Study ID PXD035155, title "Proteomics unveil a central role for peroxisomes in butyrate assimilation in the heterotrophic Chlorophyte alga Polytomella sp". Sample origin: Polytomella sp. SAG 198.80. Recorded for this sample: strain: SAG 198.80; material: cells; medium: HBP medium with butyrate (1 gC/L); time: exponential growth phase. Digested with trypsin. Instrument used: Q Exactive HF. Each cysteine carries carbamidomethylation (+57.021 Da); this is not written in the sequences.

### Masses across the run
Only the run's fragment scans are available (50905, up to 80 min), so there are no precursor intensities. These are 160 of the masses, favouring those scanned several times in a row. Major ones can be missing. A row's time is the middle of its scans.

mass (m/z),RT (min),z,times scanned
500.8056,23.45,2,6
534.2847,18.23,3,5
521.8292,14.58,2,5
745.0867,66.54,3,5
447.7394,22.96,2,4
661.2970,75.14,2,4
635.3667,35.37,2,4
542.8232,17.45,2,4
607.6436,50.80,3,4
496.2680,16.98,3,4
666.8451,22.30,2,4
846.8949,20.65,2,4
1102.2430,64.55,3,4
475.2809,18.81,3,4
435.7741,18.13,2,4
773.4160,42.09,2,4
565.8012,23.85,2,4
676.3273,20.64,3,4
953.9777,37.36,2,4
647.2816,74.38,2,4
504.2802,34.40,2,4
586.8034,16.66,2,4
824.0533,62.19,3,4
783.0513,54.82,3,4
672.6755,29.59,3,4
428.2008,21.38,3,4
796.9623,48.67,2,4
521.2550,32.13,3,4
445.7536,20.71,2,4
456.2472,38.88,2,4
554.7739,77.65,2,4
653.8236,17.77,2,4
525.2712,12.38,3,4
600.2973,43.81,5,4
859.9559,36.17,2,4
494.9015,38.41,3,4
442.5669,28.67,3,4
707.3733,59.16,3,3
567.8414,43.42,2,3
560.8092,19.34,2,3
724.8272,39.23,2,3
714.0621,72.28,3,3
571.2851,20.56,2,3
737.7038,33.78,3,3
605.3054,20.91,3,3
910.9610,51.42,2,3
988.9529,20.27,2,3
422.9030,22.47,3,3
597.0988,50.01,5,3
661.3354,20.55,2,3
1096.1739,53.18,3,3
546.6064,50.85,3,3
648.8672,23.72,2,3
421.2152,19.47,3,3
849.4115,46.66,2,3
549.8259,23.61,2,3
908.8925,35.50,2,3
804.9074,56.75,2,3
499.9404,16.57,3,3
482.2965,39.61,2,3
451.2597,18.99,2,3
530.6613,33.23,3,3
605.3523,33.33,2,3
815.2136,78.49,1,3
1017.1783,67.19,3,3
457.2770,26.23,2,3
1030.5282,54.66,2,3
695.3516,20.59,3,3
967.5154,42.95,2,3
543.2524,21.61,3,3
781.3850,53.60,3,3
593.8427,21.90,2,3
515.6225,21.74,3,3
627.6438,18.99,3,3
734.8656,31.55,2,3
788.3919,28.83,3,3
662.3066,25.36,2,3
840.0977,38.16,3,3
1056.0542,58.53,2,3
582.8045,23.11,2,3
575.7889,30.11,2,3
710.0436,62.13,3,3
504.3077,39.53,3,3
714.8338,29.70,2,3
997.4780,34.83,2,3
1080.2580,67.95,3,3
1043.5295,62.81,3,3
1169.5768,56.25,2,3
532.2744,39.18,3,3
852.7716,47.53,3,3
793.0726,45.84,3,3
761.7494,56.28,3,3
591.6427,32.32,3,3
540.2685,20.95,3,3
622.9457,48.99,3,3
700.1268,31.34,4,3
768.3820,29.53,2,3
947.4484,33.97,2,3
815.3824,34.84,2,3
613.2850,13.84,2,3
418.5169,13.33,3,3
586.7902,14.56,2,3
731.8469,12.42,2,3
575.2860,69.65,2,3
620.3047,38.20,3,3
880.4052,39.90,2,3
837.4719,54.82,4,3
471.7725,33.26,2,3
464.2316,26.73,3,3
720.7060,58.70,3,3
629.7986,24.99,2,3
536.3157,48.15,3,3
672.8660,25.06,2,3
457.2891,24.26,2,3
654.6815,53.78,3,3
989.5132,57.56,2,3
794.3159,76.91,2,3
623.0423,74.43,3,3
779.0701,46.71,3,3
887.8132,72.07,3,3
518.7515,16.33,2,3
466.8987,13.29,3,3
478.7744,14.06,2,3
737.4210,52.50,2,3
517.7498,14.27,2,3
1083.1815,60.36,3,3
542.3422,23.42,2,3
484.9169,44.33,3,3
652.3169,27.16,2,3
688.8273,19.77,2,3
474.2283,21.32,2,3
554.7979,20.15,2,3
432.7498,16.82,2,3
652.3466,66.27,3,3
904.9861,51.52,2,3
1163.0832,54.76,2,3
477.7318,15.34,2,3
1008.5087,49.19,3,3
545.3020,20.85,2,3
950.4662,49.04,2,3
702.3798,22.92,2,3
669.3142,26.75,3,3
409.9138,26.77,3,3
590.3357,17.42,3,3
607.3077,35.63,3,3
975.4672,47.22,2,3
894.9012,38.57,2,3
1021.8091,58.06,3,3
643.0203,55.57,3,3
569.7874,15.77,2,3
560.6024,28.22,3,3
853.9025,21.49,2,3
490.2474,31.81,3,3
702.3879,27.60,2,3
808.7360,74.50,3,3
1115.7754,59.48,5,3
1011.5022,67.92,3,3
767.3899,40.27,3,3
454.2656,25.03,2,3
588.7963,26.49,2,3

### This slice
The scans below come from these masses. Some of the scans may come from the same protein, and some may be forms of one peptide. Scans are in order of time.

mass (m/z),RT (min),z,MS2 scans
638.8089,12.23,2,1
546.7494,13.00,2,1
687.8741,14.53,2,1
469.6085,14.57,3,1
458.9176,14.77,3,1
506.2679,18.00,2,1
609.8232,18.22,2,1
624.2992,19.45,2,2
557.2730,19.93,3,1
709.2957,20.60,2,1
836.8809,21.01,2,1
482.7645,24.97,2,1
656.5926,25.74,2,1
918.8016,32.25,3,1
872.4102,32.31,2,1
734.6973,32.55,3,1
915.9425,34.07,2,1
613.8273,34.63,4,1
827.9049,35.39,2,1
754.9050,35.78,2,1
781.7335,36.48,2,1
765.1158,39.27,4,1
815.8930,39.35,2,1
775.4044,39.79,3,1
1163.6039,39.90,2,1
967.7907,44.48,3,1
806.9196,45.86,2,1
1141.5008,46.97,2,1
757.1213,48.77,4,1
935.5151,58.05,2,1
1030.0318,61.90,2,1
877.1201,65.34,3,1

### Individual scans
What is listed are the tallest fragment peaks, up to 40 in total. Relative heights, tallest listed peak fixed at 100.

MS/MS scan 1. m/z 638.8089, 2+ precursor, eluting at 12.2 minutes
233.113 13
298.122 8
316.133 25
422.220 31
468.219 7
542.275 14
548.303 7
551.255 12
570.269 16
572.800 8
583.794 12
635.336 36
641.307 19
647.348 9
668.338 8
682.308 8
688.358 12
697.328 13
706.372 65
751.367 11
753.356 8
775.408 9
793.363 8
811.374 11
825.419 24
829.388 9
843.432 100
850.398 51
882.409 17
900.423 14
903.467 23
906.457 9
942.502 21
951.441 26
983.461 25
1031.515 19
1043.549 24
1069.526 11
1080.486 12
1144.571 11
Candidates:
1) VPETPATSDMTK: highly likely, 90%
Protein: anthranilate synthase (PPAR00522_LOCUS17232, A0A7S0YMU6, Polytomella parva)
Fragment annotation: 682.308 (y6); 753.356 (y7); 850.398 (y8); 951.441 (y9); 1080.486 (y10)

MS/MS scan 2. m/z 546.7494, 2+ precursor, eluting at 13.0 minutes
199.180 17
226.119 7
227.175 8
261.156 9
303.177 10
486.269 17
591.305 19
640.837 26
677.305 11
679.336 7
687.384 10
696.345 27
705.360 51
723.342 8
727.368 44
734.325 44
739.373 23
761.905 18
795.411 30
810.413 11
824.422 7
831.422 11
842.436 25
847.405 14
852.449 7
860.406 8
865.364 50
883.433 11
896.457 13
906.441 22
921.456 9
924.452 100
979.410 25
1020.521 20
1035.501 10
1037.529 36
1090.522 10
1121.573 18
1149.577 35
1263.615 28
Candidates:
1) INMGCVDQR: almost certain, 99%
Protein: UBC core domain-containing protein (PPAR00522_LOCUS13827, A0A7S0V6M8, Polytomella parva)
Fragment annotation: 303.177 (y2); 677.305 (y5); 734.325 (y6); 865.364 (y7); 979.410 (y8)

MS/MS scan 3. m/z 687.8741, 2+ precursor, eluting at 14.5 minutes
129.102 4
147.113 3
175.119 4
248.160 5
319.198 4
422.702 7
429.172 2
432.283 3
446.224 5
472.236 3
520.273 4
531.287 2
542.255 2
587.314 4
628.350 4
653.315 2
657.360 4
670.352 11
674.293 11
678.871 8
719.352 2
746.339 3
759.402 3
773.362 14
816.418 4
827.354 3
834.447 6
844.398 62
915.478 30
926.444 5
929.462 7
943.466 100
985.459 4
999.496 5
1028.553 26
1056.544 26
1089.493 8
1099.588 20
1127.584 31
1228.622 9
Candidates:
1) RVCEEVAVIATK: almost certain, 99%
Protein: 40S ribosomal protein S17 (PPAR00522_LOCUS21847, A0A7S0VP61, Polytomella parva)
Fragment annotation: 129.102 (y1-18); 147.113 (y1); 248.160 (y2); 319.198 (y3); 422.702 (b7^2); 432.283 (y4); 472.236 (b8^2); 520.273 (b9-17^2); 674.293 (b5); 678.871 (precursor-18^2); 773.362 (b6); 844.398 (b7); 926.444 (b8-17); 943.466 (b8); 1028.553 (a9); 1056.544 (b9); 1099.588 (a10); 1127.584 (b10); 1228.622 (b11)

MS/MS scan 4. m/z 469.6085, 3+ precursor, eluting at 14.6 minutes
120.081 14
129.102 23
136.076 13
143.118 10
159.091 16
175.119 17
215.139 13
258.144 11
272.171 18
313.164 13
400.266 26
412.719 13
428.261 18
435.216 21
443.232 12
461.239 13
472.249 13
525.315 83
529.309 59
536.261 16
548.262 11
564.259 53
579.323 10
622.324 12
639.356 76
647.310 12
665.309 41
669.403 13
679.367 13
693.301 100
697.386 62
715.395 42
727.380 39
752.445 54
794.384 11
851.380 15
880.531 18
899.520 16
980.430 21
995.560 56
Candidates:
1) VAAAVDKLNPPVGR: almost certain, 99%
Protein: anthranilate synthase (PPAR00522_LOCUS17232, A0A7S0YMU6, Polytomella parva)
Fragment annotation: 143.118 (a2); 175.119 (y1); 428.261 (y4); 525.315 (y5); 622.324 (y6-17); 639.356 (y6); 752.445 (y7); 880.531 (y8); 995.560 (y9)

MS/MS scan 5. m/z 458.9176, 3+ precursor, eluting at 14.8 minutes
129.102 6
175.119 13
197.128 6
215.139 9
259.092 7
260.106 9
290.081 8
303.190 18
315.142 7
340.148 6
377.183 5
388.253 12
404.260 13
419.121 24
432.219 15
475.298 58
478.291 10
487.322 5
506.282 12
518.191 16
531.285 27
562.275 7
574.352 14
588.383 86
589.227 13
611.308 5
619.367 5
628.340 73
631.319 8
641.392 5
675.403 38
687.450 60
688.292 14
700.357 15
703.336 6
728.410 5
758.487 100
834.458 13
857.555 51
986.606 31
Candidates:
1) VCEEVAVIATKR: almost certain, 99%
Protein: 40S ribosomal protein S17 (PPAR00522_LOCUS21847, A0A7S0VP61, Polytomella parva)
Fragment annotation: 175.119 (y1); 259.092 (int(EE)); 260.106 (b2); 290.081 (int(CE)); 404.260 (y3); 419.121 (int(CEE)); 475.298 (y4); 518.191 (b4); 588.383 (y5); 687.450 (y6); 688.292 (b6); 758.487 (y7); 857.555 (y8); 986.606 (y9)

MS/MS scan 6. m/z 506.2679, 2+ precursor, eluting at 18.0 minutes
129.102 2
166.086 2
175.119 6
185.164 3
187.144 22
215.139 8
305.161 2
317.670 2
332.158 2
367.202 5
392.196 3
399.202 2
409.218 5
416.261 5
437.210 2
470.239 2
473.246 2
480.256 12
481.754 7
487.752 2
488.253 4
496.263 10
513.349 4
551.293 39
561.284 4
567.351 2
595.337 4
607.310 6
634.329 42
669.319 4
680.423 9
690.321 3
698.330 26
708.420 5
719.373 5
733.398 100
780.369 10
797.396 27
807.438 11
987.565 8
Candidates:
1) TIVM[+15.9949]AASFR: almost certain, 99%
Protein: Transaldolase (PPAR00522_LOCUS17425, A0A7S0VEH6, Polytomella parva)
Fragment annotation: 175.119 (y1); 187.144 (a2); 215.139 (b2); 305.161 (y2-17); 367.202 (y7-64^2); 392.196 (y3-17); 399.202 (y7^2); 409.218 (y3); 480.256 (y4); 551.293 (y5); 634.329 (y6-64); 698.330 (y6); 733.398 (y7-64); 780.369 (y7-17); 797.396 (y7)

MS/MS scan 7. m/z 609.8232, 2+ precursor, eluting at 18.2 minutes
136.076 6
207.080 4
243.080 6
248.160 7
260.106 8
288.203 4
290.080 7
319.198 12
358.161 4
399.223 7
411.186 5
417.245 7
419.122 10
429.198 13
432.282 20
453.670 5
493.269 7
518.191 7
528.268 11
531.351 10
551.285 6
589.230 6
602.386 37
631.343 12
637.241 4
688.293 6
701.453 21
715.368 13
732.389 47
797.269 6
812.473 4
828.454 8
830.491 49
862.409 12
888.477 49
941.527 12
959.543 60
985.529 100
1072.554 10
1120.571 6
Against scan 5, the neutral mass is about 156.10 Da lighter. Recurring here: scan 5's b2, b4 and b6. Shifted by that mass: that scan's y3 to 248.160 (y2 here), y4 to 319.198 (y3 here), y5 to 432.282 (y4 here), y6 to 531.351 (y5 here), y7 to 602.386 (y6 here).
Candidates:
1) VCEEVAVIATK: almost certain, 99%
Protein: 40S ribosomal protein S17 (PPAR00522_LOCUS21847, A0A7S0VP61, Polytomella parva)
Fragment annotation: 248.160 (y2); 260.106 (b2); 290.080 (int(CE)); 319.198 (y3); 358.161 (int(EEV)); 399.223 (int(EVAV)); 419.122 (int(CEE)); 429.198 (int(EEVA)); 432.282 (y4); 518.191 (b4); 531.351 (y5); 551.285 (y10-18^2); 602.386 (y6); 688.293 (b6); 701.453 (y7); 830.491 (y8); 941.527 (y9-18); 959.543 (y9)
Probably mixed in: M[+15.9949]SPGVTVDELR (2+, m/z 610.30): 288.203 (y2); 417.245 (y3); 631.343 (y5); 732.389 (y6); 888.477 (y8); 985.529 (y9)

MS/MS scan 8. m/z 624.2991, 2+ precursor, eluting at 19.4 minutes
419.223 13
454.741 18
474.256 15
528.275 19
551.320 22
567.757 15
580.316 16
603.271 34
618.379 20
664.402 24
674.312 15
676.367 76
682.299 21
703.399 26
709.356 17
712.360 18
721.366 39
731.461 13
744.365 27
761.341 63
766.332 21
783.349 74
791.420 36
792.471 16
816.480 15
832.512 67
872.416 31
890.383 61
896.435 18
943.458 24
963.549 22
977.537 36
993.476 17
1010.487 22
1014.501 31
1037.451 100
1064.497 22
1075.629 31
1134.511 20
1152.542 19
Candidates:
1) LPFESAPTDDR: almost certain, 99%
Protein: anthranilate synthase (PPAR00522_LOCUS17232, A0A7S0YMU6, Polytomella parva)
Fragment annotation: 567.757 (y10^2); 603.271 (y5); 674.312 (y6); 761.341 (y7); 890.383 (y8); 1037.451 (y9); 1134.511 (y10)

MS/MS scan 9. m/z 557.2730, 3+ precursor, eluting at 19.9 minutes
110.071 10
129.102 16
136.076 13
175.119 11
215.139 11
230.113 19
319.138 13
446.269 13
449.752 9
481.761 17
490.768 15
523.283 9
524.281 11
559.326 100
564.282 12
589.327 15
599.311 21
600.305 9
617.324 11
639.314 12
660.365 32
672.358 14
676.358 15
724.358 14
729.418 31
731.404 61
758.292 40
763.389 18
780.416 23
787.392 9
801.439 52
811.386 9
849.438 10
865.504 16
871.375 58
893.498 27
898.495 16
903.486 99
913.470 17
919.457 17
Candidates: no confident match

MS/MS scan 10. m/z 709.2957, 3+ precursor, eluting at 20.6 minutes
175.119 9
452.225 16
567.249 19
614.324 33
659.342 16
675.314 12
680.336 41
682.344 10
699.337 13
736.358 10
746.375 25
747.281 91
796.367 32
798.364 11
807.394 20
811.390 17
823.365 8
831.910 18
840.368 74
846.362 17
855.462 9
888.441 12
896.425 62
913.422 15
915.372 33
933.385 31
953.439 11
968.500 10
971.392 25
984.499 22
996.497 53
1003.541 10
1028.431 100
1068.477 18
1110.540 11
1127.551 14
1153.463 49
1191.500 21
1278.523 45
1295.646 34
Candidates:
1) RNSCNDVSYGMCIDNYR with an M+2 precursor: almost certain, 99%
Protein: Uncharacterized protein (PPAR00522_LOCUS1802, A0A7S0UKM7, Polytomella parva)
Fragment annotation: 175.119 (y1); 452.225 (y3); 567.249 (y4); 680.336 (y5); 747.281 (b6); 840.368 (y6); 846.362 (b7); 915.372 (b8-18); 933.385 (b8); 1028.431 (y8); 1153.463 (b10); 1191.500 (y9); 1278.523 (y10)

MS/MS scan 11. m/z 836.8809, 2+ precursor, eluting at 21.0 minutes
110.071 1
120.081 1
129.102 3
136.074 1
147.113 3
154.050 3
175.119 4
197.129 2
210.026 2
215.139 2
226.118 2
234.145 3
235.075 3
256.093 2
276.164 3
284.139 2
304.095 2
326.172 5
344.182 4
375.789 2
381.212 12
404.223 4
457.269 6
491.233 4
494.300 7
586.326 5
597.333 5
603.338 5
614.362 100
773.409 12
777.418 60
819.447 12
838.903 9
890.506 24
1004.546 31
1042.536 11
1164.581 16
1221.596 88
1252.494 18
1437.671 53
Candidates:
1) SM[+15.9949]SEGCNLYPLQTR with an M+1 precursor: almost certain, 99%
Protein: anthranilate synthase (PPAR00522_LOCUS17232, A0A7S0YMU6, Polytomella parva)
Fragment annotation: 136.074 (immonium Y); 175.119 (y1); 235.075 (b2); 276.164 (y2); 304.095 (b3-18); 404.223 (y3); 597.333 (y5-17); 614.362 (y5); 777.418 (y6); 890.506 (y7); 1004.546 (y8); 1164.581 (y9); 1221.596 (y10); 1437.671 (y12)

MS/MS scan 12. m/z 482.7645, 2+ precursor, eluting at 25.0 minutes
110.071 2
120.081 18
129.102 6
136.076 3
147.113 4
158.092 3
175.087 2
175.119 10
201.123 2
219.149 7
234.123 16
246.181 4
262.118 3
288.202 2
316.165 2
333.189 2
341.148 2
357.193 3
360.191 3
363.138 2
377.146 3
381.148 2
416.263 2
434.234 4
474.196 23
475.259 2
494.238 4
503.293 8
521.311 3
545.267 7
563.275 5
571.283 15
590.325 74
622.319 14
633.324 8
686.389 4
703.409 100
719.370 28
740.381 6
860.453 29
Candidates:
1) NFLSQSLR: almost certain, 99%
Protein: Serpin domain-containing protein (PPAR00522_LOCUS13461, A0A7S0V250, Polytomella parva)
Fragment annotation: 120.081 (immonium F); 158.092 (y1-17); 175.119 (y1); 201.123 (int(LS)); 234.123 (a2); 262.118 (b2); 288.202 (y2); 357.193 (b3-18); 503.293 (y4); 590.325 (y5); 686.389 (y6-17); 703.409 (y6)

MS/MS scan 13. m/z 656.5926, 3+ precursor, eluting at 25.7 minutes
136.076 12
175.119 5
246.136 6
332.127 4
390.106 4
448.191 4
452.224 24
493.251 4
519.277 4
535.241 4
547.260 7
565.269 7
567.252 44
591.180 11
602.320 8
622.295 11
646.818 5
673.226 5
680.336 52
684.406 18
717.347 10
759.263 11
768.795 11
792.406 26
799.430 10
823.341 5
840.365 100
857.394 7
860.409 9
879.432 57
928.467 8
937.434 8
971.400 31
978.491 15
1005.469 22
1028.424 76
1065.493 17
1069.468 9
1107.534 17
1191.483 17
Candidates:
1) NSCNDVSYGMCIDNYR: almost certain, 99%
Protein: Uncharacterized protein (PPAR00522_LOCUS1802, A0A7S0UKM7, Polytomella parva)
Fragment annotation: 136.076 (immonium Y); 175.119 (y1); 390.106 (int(CND)); 452.224 (y3); 567.252 (y4); 591.180 (b5); 673.226 (b6-17); 680.336 (y5); 759.263 (b7-18); 823.341 (y6-17); 840.365 (y6); 971.400 (y7); 1028.424 (y8); 1191.483 (y9)

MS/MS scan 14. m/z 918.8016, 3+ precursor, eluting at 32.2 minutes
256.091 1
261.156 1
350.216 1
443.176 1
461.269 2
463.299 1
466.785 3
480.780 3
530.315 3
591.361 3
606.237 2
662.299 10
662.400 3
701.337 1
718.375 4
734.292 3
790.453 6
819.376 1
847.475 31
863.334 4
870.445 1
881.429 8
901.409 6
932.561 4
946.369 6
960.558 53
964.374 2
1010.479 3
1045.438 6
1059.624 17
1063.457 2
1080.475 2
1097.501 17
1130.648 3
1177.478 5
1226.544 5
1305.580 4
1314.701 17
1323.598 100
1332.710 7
Candidates:
1) VIHLQAGAGIVADSVPESEYQETVNK: almost certain, 99%
Protein: anthranilate synthase (PPAR00522_LOCUS17232, A0A7S0YMU6, Polytomella parva)
Fragment annotation: 261.156 (y2); 350.216 (b3); 443.176 (int(PESE)); 461.269 (y4); 463.299 (b4); 480.780 (b10^2); 530.315 (b11^2); 591.361 (b5); 606.237 (int(PESEY)); 662.299 (y11^2); 662.400 (b6); 701.337 (y6-17); 718.375 (y6); 734.292 (int(PESEYQ)); 790.453 (b8); 847.475 (b9); 881.429 (y7); 932.561 (a10); 960.558 (b10); 1010.479 (y8); 1059.624 (b11); 1080.475 (y9-17); 1097.501 (y9); 1130.648 (b12); 1226.544 (y10); 1305.580 (y11-18); 1314.701 (b14-18); 1323.598 (y11); 1332.710 (b14)

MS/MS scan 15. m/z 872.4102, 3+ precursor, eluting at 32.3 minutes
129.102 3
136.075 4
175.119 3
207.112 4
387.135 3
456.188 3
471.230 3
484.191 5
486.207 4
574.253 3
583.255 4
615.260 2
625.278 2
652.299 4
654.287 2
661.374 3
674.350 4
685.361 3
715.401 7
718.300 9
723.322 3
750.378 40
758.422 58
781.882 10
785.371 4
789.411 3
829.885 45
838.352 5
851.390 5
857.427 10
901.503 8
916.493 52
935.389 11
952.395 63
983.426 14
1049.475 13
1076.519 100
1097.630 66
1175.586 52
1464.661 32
Candidates: no peptide assigned

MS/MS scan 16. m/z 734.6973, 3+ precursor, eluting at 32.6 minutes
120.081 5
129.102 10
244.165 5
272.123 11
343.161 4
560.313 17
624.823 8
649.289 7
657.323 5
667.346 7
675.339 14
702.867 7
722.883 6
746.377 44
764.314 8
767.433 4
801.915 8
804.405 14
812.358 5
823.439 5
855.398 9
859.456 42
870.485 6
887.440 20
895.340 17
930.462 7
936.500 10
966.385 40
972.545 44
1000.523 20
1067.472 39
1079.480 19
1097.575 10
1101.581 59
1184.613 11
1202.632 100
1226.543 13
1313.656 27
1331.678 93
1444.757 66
Candidates:
1) GVDAAADSALETELLADQKER: almost certain, 99%
Protein: anthranilate synthase (PPAR00522_LOCUS17232, A0A7S0YMU6, Polytomella parva)
Fragment annotation: 129.102 (a2); 272.123 (b3); 343.161 (b4); 560.313 (y4); 657.323 (y5-18); 675.339 (y5); 722.883 (y12^2); 746.377 (y6); 801.915 (y14^2); 859.456 (y7); 930.462 (y17^2); 972.545 (y8); 1101.581 (y9); 1184.613 (y10-18); 1202.632 (y10); 1313.656 (y11-18); 1331.678 (y11); 1444.757 (y12)

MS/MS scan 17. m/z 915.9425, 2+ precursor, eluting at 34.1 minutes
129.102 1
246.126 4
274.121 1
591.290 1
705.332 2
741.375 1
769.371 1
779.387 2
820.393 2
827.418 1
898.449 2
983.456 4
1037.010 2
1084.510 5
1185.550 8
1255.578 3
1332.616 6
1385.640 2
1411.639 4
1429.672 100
Candidates:
1) CLKPFTTYSLGCLDR: almost certain, 99%
Protein: Uncharacterized protein (PPAR00522_LOCUS1802, A0A7S0UKM7, Polytomella parva)
Fragment annotation: 246.126 (a2); 274.121 (b2); 779.387 (y13^2); 820.393 (y7); 827.418 (y14-17^2); 983.456 (y8); 1084.510 (y9); 1185.550 (y10); 1332.616 (y11); 1411.639 (b12-17); 1429.672 (y12)

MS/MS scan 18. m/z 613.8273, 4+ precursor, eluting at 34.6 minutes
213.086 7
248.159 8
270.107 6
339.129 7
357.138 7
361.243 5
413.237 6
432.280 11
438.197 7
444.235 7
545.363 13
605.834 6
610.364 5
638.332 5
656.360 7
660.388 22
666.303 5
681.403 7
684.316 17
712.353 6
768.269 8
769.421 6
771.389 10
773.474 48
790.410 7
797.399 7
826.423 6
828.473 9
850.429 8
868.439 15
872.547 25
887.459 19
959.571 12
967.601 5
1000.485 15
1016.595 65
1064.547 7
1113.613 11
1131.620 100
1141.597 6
Candidates:
1) KVVATLCYEKPYLPECLQLK: about even, 55%
Protein: Uncharacterized protein (PPAR00522_LOCUS1802, A0A7S0UKM7, Polytomella parva), if the peptide is right
Fragment annotation: 444.235 (y7^2); 790.410 (y6); 887.459 (y7); 1064.547 (b9)

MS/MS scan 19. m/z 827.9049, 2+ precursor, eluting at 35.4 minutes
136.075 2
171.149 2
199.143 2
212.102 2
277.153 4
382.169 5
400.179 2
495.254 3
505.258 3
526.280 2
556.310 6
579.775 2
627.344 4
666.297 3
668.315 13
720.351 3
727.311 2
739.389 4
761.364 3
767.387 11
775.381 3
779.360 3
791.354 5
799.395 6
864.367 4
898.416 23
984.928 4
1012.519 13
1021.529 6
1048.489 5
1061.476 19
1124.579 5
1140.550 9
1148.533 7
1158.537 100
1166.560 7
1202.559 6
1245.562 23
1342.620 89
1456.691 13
Candidates:
1) VVNPSPYMVYMQAR: almost certain, 99%
Protein: anthranilate synthase (PPAR00522_LOCUS17232, A0A7S0YMU6, Polytomella parva)
Fragment annotation: 136.075 (immonium Y); 171.149 (a2); 199.143 (b2); 212.102 (int(NP)); 505.258 (y4); 579.775 (y9^2); 668.315 (y5); 739.389 (b7-18); 767.387 (y6); 898.416 (y7); 1061.476 (y8); 1158.537 (y9); 1245.562 (y10); 1342.620 (y11); 1456.691 (y12)

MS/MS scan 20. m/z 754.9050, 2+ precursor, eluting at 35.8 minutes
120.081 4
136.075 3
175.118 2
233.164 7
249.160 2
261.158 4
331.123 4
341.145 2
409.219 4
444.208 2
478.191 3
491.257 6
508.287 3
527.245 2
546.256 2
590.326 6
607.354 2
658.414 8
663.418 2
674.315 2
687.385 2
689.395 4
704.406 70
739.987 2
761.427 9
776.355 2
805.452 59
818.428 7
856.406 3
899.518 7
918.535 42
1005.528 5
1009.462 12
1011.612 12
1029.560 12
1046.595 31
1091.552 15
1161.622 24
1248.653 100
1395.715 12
Candidates:
1) IFSDQLTPVVAYR: almost certain, 99%
Protein: anthranilate synthase (PPAR00522_LOCUS17232, A0A7S0YMU6, Polytomella parva)
Fragment annotation: 120.081 (immonium F); 136.075 (immonium Y); 175.118 (y1); 233.164 (a2); 261.158 (b2); 331.123 (int(SDQ)); 409.219 (y3); 444.208 (int(SDQL)); 478.191 (int(FSDQ)); 491.257 (y4-17); 508.287 (y4); 590.326 (y5-17); 607.354 (y5); 687.385 (y6-17); 704.406 (y6); 805.452 (y7); 918.535 (y8); 1029.560 (y9-17); 1046.595 (y9); 1161.622 (y10); 1248.653 (y11); 1395.715 (y12)

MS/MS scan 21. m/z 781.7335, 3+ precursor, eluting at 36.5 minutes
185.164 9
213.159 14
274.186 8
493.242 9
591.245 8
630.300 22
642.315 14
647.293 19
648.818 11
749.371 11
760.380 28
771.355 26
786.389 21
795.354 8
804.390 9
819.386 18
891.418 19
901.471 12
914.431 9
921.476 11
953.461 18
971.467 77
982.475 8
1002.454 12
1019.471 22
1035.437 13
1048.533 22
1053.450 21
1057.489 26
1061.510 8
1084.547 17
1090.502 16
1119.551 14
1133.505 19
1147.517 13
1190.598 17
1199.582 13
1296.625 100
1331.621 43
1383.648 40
Candidates: no peptide assigned

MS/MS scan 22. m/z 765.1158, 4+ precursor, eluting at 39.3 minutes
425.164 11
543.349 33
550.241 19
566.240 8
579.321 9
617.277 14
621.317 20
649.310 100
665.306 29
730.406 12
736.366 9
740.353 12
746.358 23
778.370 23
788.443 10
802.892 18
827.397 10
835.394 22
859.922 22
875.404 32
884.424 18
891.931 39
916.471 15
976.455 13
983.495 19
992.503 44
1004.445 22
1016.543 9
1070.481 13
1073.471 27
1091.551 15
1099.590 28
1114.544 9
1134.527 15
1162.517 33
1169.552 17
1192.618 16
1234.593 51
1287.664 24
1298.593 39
Candidates:
1) RMDFVPEESALNLSAVEVDKDTM[+15.9949]AM[+15.9949]VK: highly likely, 90%
Protein: 40S ribosomal protein S17 (PPAR00522_LOCUS21847, A0A7S0VP61, Polytomella parva)
Fragment annotation: 550.241 (b4); 621.317 (a5); 649.310 (b5); 746.358 (b6); 778.370 (y14^2); 875.404 (b7); 891.931 (y16^2); 976.455 (a8); 1004.445 (b8); 1070.481 (y9); 1073.471 (b9-18); 1134.527 (a10); 1162.517 (b10); 1169.552 (y10); 1234.593 (y11-64); 1298.593 (y11)

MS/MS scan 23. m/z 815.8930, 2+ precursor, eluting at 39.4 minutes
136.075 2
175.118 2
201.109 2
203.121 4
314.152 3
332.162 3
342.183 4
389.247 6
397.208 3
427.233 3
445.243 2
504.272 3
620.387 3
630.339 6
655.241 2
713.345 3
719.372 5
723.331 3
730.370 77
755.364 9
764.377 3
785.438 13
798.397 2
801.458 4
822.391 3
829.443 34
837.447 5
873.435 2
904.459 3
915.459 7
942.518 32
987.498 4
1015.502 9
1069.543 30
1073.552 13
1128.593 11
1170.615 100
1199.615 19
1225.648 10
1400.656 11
Candidates:
1) VMDDPMLVPEDITR: almost certain, 99%
Protein: anthranilate synthase (PPAR00522_LOCUS17232, A0A7S0YMU6, Polytomella parva)
Fragment annotation: 175.118 (y1); 203.121 (a2); 342.183 (int(PML)); 389.247 (y3); 504.272 (y4); 713.345 (y6-17); 730.370 (y6); 829.443 (y7); 942.518 (y8); 1073.552 (y9); 1170.615 (y10); 1400.656 (y12)

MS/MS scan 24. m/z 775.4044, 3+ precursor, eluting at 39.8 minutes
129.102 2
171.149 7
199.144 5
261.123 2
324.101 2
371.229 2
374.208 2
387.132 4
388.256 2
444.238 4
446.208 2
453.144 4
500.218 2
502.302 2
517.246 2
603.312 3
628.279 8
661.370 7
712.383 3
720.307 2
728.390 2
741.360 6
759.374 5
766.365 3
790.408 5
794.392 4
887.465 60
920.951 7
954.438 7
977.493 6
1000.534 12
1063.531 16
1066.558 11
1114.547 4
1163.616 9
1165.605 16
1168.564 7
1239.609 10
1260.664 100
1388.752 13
Candidates:
1) VVATLCYEKPYLPECLQLK: almost certain, 99%
Protein: Uncharacterized protein (PPAR00522_LOCUS1802, A0A7S0UKM7, Polytomella parva)
Fragment annotation: 129.102 (y1-18); 171.149 (a2); 199.144 (b2); 261.123 (int(PY)); 324.101 (int(CY)); 371.229 (b4); 374.208 (int(PYL)); 387.132 (int(PEC)); 388.256 (y3); 444.238 (y7^2); 446.208 (int(ATLC)); 453.144 (int(CYE)); 500.218 (int(LPEC)); 502.302 (int(KPYL)); 628.279 (int(PECLQ)); 661.370 (y5); 741.360 (int(PECLQL)); 790.408 (y6); 887.465 (y7); 920.951 (y14^2); 977.493 (y15^2); 1063.531 (y17^2); 1163.616 (y9); 1260.664 (y10); 1388.752 (y11)

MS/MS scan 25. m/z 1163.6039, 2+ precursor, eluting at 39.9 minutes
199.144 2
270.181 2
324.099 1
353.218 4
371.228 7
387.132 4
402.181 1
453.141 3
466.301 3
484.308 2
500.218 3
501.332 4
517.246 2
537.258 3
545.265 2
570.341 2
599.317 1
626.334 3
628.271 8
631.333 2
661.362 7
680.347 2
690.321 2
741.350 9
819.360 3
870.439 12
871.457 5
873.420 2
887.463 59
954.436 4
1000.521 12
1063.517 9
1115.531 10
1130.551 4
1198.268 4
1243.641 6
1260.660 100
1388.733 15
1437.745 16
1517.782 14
Candidates:
1) VVATLCYEKPYLPECLQLK with an M+2 precursor: almost certain, 99%
Protein: Uncharacterized protein (PPAR00522_LOCUS1802, A0A7S0UKM7, Polytomella parva)
Fragment annotation: 199.144 (b2); 270.181 (b3); 324.099 (int(CY)); 353.218 (b4-18); 371.228 (b4); 387.132 (int(PEC)); 402.181 (int(CLQ)); 453.141 (int(CYE)); 466.301 (b5-18); 484.308 (b5); 500.218 (int(LPEC)); 501.332 (y4); 626.334 (b6-18); 628.271 (int(PECLQ)); 661.362 (y5); 870.439 (y7-17); 887.463 (y7); 1063.517 (y17^2); 1243.641 (y10-17); 1260.660 (y10); 1437.745 (b12); 1517.782 (y12)

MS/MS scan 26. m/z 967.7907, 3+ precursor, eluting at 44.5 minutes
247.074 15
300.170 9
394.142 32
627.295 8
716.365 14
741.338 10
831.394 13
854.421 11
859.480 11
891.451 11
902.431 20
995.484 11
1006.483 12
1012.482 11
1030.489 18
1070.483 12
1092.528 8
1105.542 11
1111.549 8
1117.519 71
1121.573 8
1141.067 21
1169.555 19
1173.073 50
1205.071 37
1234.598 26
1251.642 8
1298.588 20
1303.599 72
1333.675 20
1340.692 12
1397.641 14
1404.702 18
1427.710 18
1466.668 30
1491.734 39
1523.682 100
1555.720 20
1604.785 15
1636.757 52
Against scan 22, this peptide measures about 156.08 Da lighter. The peaks in common include that scan's y9, y10 and y11.
Candidates:
1) MDFVPEESALNLSAVEVDKDTM[+15.9949]AM[+15.9949]VK: highly likely, 90%
Protein: 40S ribosomal protein S17 (PPAR00522_LOCUS21847, A0A7S0VP61, Polytomella parva)
Fragment annotation: 247.074 (b2); 394.142 (b3); 891.451 (y8-64); 1006.483 (y9-64); 1070.483 (y9); 1169.555 (y10); 1173.073 (y22-64^2); 1205.071 (y22^2); 1234.598 (y11-64); 1298.588 (y11); 1397.641 (y12); 1404.702 (y13-64); 1491.734 (y14-64); 1555.720 (y14)

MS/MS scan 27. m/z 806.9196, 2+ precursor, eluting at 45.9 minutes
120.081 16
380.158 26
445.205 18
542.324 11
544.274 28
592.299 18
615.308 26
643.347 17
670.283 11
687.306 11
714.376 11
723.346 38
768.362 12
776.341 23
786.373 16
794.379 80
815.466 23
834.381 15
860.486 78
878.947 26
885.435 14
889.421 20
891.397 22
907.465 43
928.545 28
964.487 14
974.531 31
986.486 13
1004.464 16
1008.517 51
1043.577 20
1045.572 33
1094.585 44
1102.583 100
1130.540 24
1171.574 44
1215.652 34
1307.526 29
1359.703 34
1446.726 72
Candidates:
1) YSFLGANPAFEVVAK: highly likely, 90%
Protein: anthranilate synthase (PPAR00522_LOCUS17232, A0A7S0YMU6, Polytomella parva)
Fragment annotation: 120.081 (immonium F); 380.158 (b3-18); 445.205 (int(PAFE)); 544.274 (int(PAFEV)); 643.347 (int(PAFEVV)); 860.486 (y8); 974.531 (y9); 1045.572 (y10); 1102.583 (y11); 1215.652 (y12)

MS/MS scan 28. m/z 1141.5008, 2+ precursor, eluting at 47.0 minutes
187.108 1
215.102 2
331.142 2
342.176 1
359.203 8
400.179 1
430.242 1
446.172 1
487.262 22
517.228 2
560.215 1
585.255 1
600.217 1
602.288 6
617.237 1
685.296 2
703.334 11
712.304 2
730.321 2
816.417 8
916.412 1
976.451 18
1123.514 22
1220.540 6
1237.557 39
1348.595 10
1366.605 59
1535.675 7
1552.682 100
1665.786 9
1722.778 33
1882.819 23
Candidates:
1) DVGQCGLWENFCLTDGAPSR: almost certain, 99%
Protein: Uncharacterized protein (PPAR00522_LOCUS1802, A0A7S0UKM7, Polytomella parva)
Fragment annotation: 187.108 (a2); 215.102 (b2); 331.142 (int(CGL)); 342.176 (y3-17); 359.203 (y3); 400.179 (b4); 430.242 (y4); 487.262 (y5); 560.215 (b5); 585.255 (y6-17); 600.217 (b6-17); 602.288 (y6); 617.237 (b6); 703.334 (y7); 712.304 (b7-18); 730.321 (b7); 816.417 (y8); 916.412 (b8); 976.451 (y9); 1123.514 (y10); 1220.540 (y11-17); 1237.557 (y11); 1348.595 (y12-18); 1366.605 (y12); 1535.675 (y13-17); 1552.682 (y13); 1665.786 (y14); 1722.778 (y15); 1882.819 (y16)

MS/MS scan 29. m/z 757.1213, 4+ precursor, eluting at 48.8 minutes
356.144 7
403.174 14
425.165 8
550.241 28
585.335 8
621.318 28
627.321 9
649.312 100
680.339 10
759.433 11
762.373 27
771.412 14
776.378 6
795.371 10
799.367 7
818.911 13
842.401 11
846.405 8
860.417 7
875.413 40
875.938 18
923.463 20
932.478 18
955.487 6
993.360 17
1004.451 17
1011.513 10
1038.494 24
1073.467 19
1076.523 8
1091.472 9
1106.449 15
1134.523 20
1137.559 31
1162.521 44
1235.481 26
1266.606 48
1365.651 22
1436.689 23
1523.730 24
Relative to scan 22, the neutral mass is about 31.98 Da lighter. The peaks in common include scan 22's b4, b5, b7, b8 and b10. Shifted by that mass, divided by the ion's charge: that scan's y9 to 1038.494, y10 to 1137.559, y11 to 1266.606, y14^2 to 762.373, y16^2 to 875.938.
Candidates:
1) RMDFVPEESALNLSAVEVDKDTMAMVK: almost certain, 99%
Protein: 40S ribosomal protein S17 (PPAR00522_LOCUS21847, A0A7S0VP61, Polytomella parva)
Fragment annotation: 356.144 (int(PEE)); 403.174 (b3); 550.241 (b4); 621.318 (a5); 649.312 (b5); 680.339 (y6); 762.373 (y14^2); 795.371 (y7); 818.911 (y15^2); 875.413 (b7); 875.938 (y16^2); 923.463 (y8); 932.478 (y17^2); 1004.451 (b8); 1011.513 (y19^2); 1038.494 (y9); 1073.467 (b9-18); 1091.472 (b9); 1134.523 (a10); 1137.559 (y10); 1162.521 (b10); 1266.606 (y11); 1365.651 (y12); 1436.689 (y13); 1523.730 (y14)

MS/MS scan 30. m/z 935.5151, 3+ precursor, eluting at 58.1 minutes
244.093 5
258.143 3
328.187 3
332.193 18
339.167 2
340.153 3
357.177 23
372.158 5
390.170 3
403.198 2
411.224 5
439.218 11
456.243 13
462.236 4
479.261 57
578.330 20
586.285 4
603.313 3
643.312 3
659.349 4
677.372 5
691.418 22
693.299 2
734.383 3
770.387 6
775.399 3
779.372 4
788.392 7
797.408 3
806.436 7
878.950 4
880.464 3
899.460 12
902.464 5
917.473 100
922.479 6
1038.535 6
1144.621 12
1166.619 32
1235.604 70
Candidates: unknown

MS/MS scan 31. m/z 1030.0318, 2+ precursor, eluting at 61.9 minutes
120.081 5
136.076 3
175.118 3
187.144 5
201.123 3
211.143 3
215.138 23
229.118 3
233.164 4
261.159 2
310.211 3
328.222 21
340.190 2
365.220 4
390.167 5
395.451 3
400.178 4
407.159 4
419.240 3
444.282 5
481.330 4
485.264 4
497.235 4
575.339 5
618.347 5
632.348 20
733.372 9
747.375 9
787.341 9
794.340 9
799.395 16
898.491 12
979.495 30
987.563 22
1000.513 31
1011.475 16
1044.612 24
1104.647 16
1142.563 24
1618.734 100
Candidates:
1) TILLPEYSYFVDEALASK: highly likely, 90%
Protein: Transaldolase (PPAR00522_LOCUS17425, A0A7S0VEH6, Polytomella parva)
Fragment annotation: 120.081 (immonium F); 136.076 (immonium Y); 187.144 (a2); 211.143 (int(LP)); 215.138 (b2); 310.211 (b3-18); 328.222 (b3); 390.167 (int(PEY)); 497.235 (int(SYFV)); 618.347 (y6); 733.372 (y7); 979.495 (y9); 1142.563 (y10); 1618.734 (y14)

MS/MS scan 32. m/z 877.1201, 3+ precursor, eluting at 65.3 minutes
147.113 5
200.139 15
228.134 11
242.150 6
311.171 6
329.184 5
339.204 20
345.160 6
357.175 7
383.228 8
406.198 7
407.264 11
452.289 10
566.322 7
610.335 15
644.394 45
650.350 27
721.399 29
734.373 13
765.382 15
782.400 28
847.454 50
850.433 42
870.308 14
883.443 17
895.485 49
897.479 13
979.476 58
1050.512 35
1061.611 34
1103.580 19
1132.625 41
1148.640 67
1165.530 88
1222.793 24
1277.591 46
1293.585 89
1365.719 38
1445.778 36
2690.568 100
Candidates:
1) NLTDPLQINTLLQDAEEANEFLK: almost certain, 99%
Protein: Complex 1 LYR protein domain-containing protein (PPAR00522_LOCUS2153, A0A7S0ULM7, Polytomella parva)
Fragment annotation: 147.113 (y1); 200.139 (a2); 228.134 (b2); 242.150 (int(LQ)); 311.171 (b3-18); 329.184 (b3); 339.204 (int(PLQ)); 357.175 (int(LQD)); 407.264 (y3); 452.289 (int(PLQI)); 650.350 (y5); 721.399 (y6); 765.382 (b7-17); 782.400 (b7); 850.433 (y7); 895.485 (b8); 979.476 (y8); 1050.512 (y9); 1165.530 (y10); 1293.585 (y11)

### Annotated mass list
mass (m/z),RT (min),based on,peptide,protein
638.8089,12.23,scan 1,VPETPATSDMTK,anthranilate synthase (A0A7S0YMU6)
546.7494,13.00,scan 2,INMGCVDQR,UBC core domain-containing protein (A0A7S0V6M8)
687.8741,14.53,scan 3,RVCEEVAVIATK,40S ribosomal protein S17 (A0A7S0VP61)
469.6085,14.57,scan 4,VAAAVDKLNPPVGR,anthranilate synthase (A0A7S0YMU6)
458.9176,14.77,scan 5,VCEEVAVIATKR,40S ribosomal protein S17 (A0A7S0VP61)
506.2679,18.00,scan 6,TIVM[+15.9949]AASFR,Transaldolase (A0A7S0VEH6)
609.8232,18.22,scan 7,VCEEVAVIATK,40S ribosomal protein S17 (A0A7S0VP61)
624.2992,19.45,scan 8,LPFESAPTDDR,anthranilate synthase (A0A7S0YMU6)
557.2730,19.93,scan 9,not assigned,-
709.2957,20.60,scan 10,RNSCNDVSYGMCIDNYR with an M+2 precursor,Uncharacterized protein (A0A7S0UKM7)
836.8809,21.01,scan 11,SM[+15.9949]SEGCNLYPLQTR with an M+1 precursor,anthranilate synthase (A0A7S0YMU6)
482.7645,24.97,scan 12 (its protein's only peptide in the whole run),NFLSQSLR,Serpin domain-containing protein (A0A7S0V250) (rests on one peptide)
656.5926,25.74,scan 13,NSCNDVSYGMCIDNYR,Uncharacterized protein (A0A7S0UKM7)
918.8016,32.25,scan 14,VIHLQAGAGIVADSVPESEYQETVNK,anthranilate synthase (A0A7S0YMU6)
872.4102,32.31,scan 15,not assigned,-
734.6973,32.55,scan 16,GVDAAADSALETELLADQKER,anthranilate synthase (A0A7S0YMU6)
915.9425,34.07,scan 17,CLKPFTTYSLGCLDR,Uncharacterized protein (A0A7S0UKM7)
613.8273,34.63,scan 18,KVVATLCYEKPYLPECLQLK (uncertain),"Uncharacterized protein (A0A7S0UKM7), if the peptide is right"
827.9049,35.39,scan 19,VVNPSPYMVYMQAR,anthranilate synthase (A0A7S0YMU6)
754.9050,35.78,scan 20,IFSDQLTPVVAYR,anthranilate synthase (A0A7S0YMU6)
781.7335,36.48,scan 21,not assigned,-
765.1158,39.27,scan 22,RMDFVPEESALNLSAVEVDKDTM[+15.9949]AM[+15.9949]VK,40S ribosomal protein S17 (A0A7S0VP61)
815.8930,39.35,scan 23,VMDDPMLVPEDITR,anthranilate synthase (A0A7S0YMU6)
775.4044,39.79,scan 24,VVATLCYEKPYLPECLQLK,Uncharacterized protein (A0A7S0UKM7)
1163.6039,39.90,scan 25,VVATLCYEKPYLPECLQLK with an M+2 precursor,Uncharacterized protein (A0A7S0UKM7)
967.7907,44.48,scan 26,MDFVPEESALNLSAVEVDKDTM[+15.9949]AM[+15.9949]VK,40S ribosomal protein S17 (A0A7S0VP61)
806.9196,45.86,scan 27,YSFLGANPAFEVVAK,anthranilate synthase (A0A7S0YMU6)
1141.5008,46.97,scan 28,DVGQCGLWENFCLTDGAPSR,Uncharacterized protein (A0A7S0UKM7)
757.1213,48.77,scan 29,RMDFVPEESALNLSAVEVDKDTMAMVK,40S ribosomal protein S17 (A0A7S0VP61)
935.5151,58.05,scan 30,not assigned,-
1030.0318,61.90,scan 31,TILLPEYSYFVDEALASK,Transaldolase (A0A7S0VEH6)
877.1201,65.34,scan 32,NLTDPLQINTLLQDAEEANEFLK,Complex 1 LYR protein domain-containing protein (A0A7S0ULM7)

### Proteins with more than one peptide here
- Scans 1, 4, 8, 11, 14, 16, 19, 20, 23 and 27: 10 peptides of anthranilate synthase (PPAR00522_LOCUS17232, A0A7S0YMU6, Polytomella parva). These scans cover residues 85-111, 138-152, 170-183, 218-228, 279-292, 309-320, 365-378, 411-431 and 587-612 of its 628 residues.
- Scans 3, 5, 7, 22, 26 and 29: 5 peptides of 40S ribosomal protein S17 (PPAR00522_LOCUS21847, A0A7S0VP61, Polytomella parva). These scans cover residues 33-45 and 81-107 of its 130 residues.
- Scans 6 and 31: 2 peptides of Transaldolase (PPAR00522_LOCUS17425, A0A7S0VEH6, Polytomella parva). These scans cover residues 44-61 and 226-234 of its 328 residues.
- Scans 10, 13, 17, 24, 25 and 28: 5 peptides of Uncharacterized protein (PPAR00522_LOCUS1802, A0A7S0UKM7, Polytomella parva). These scans cover residues 92-127 and 171-205 of its 347 residues. Scan 18 may belong here too.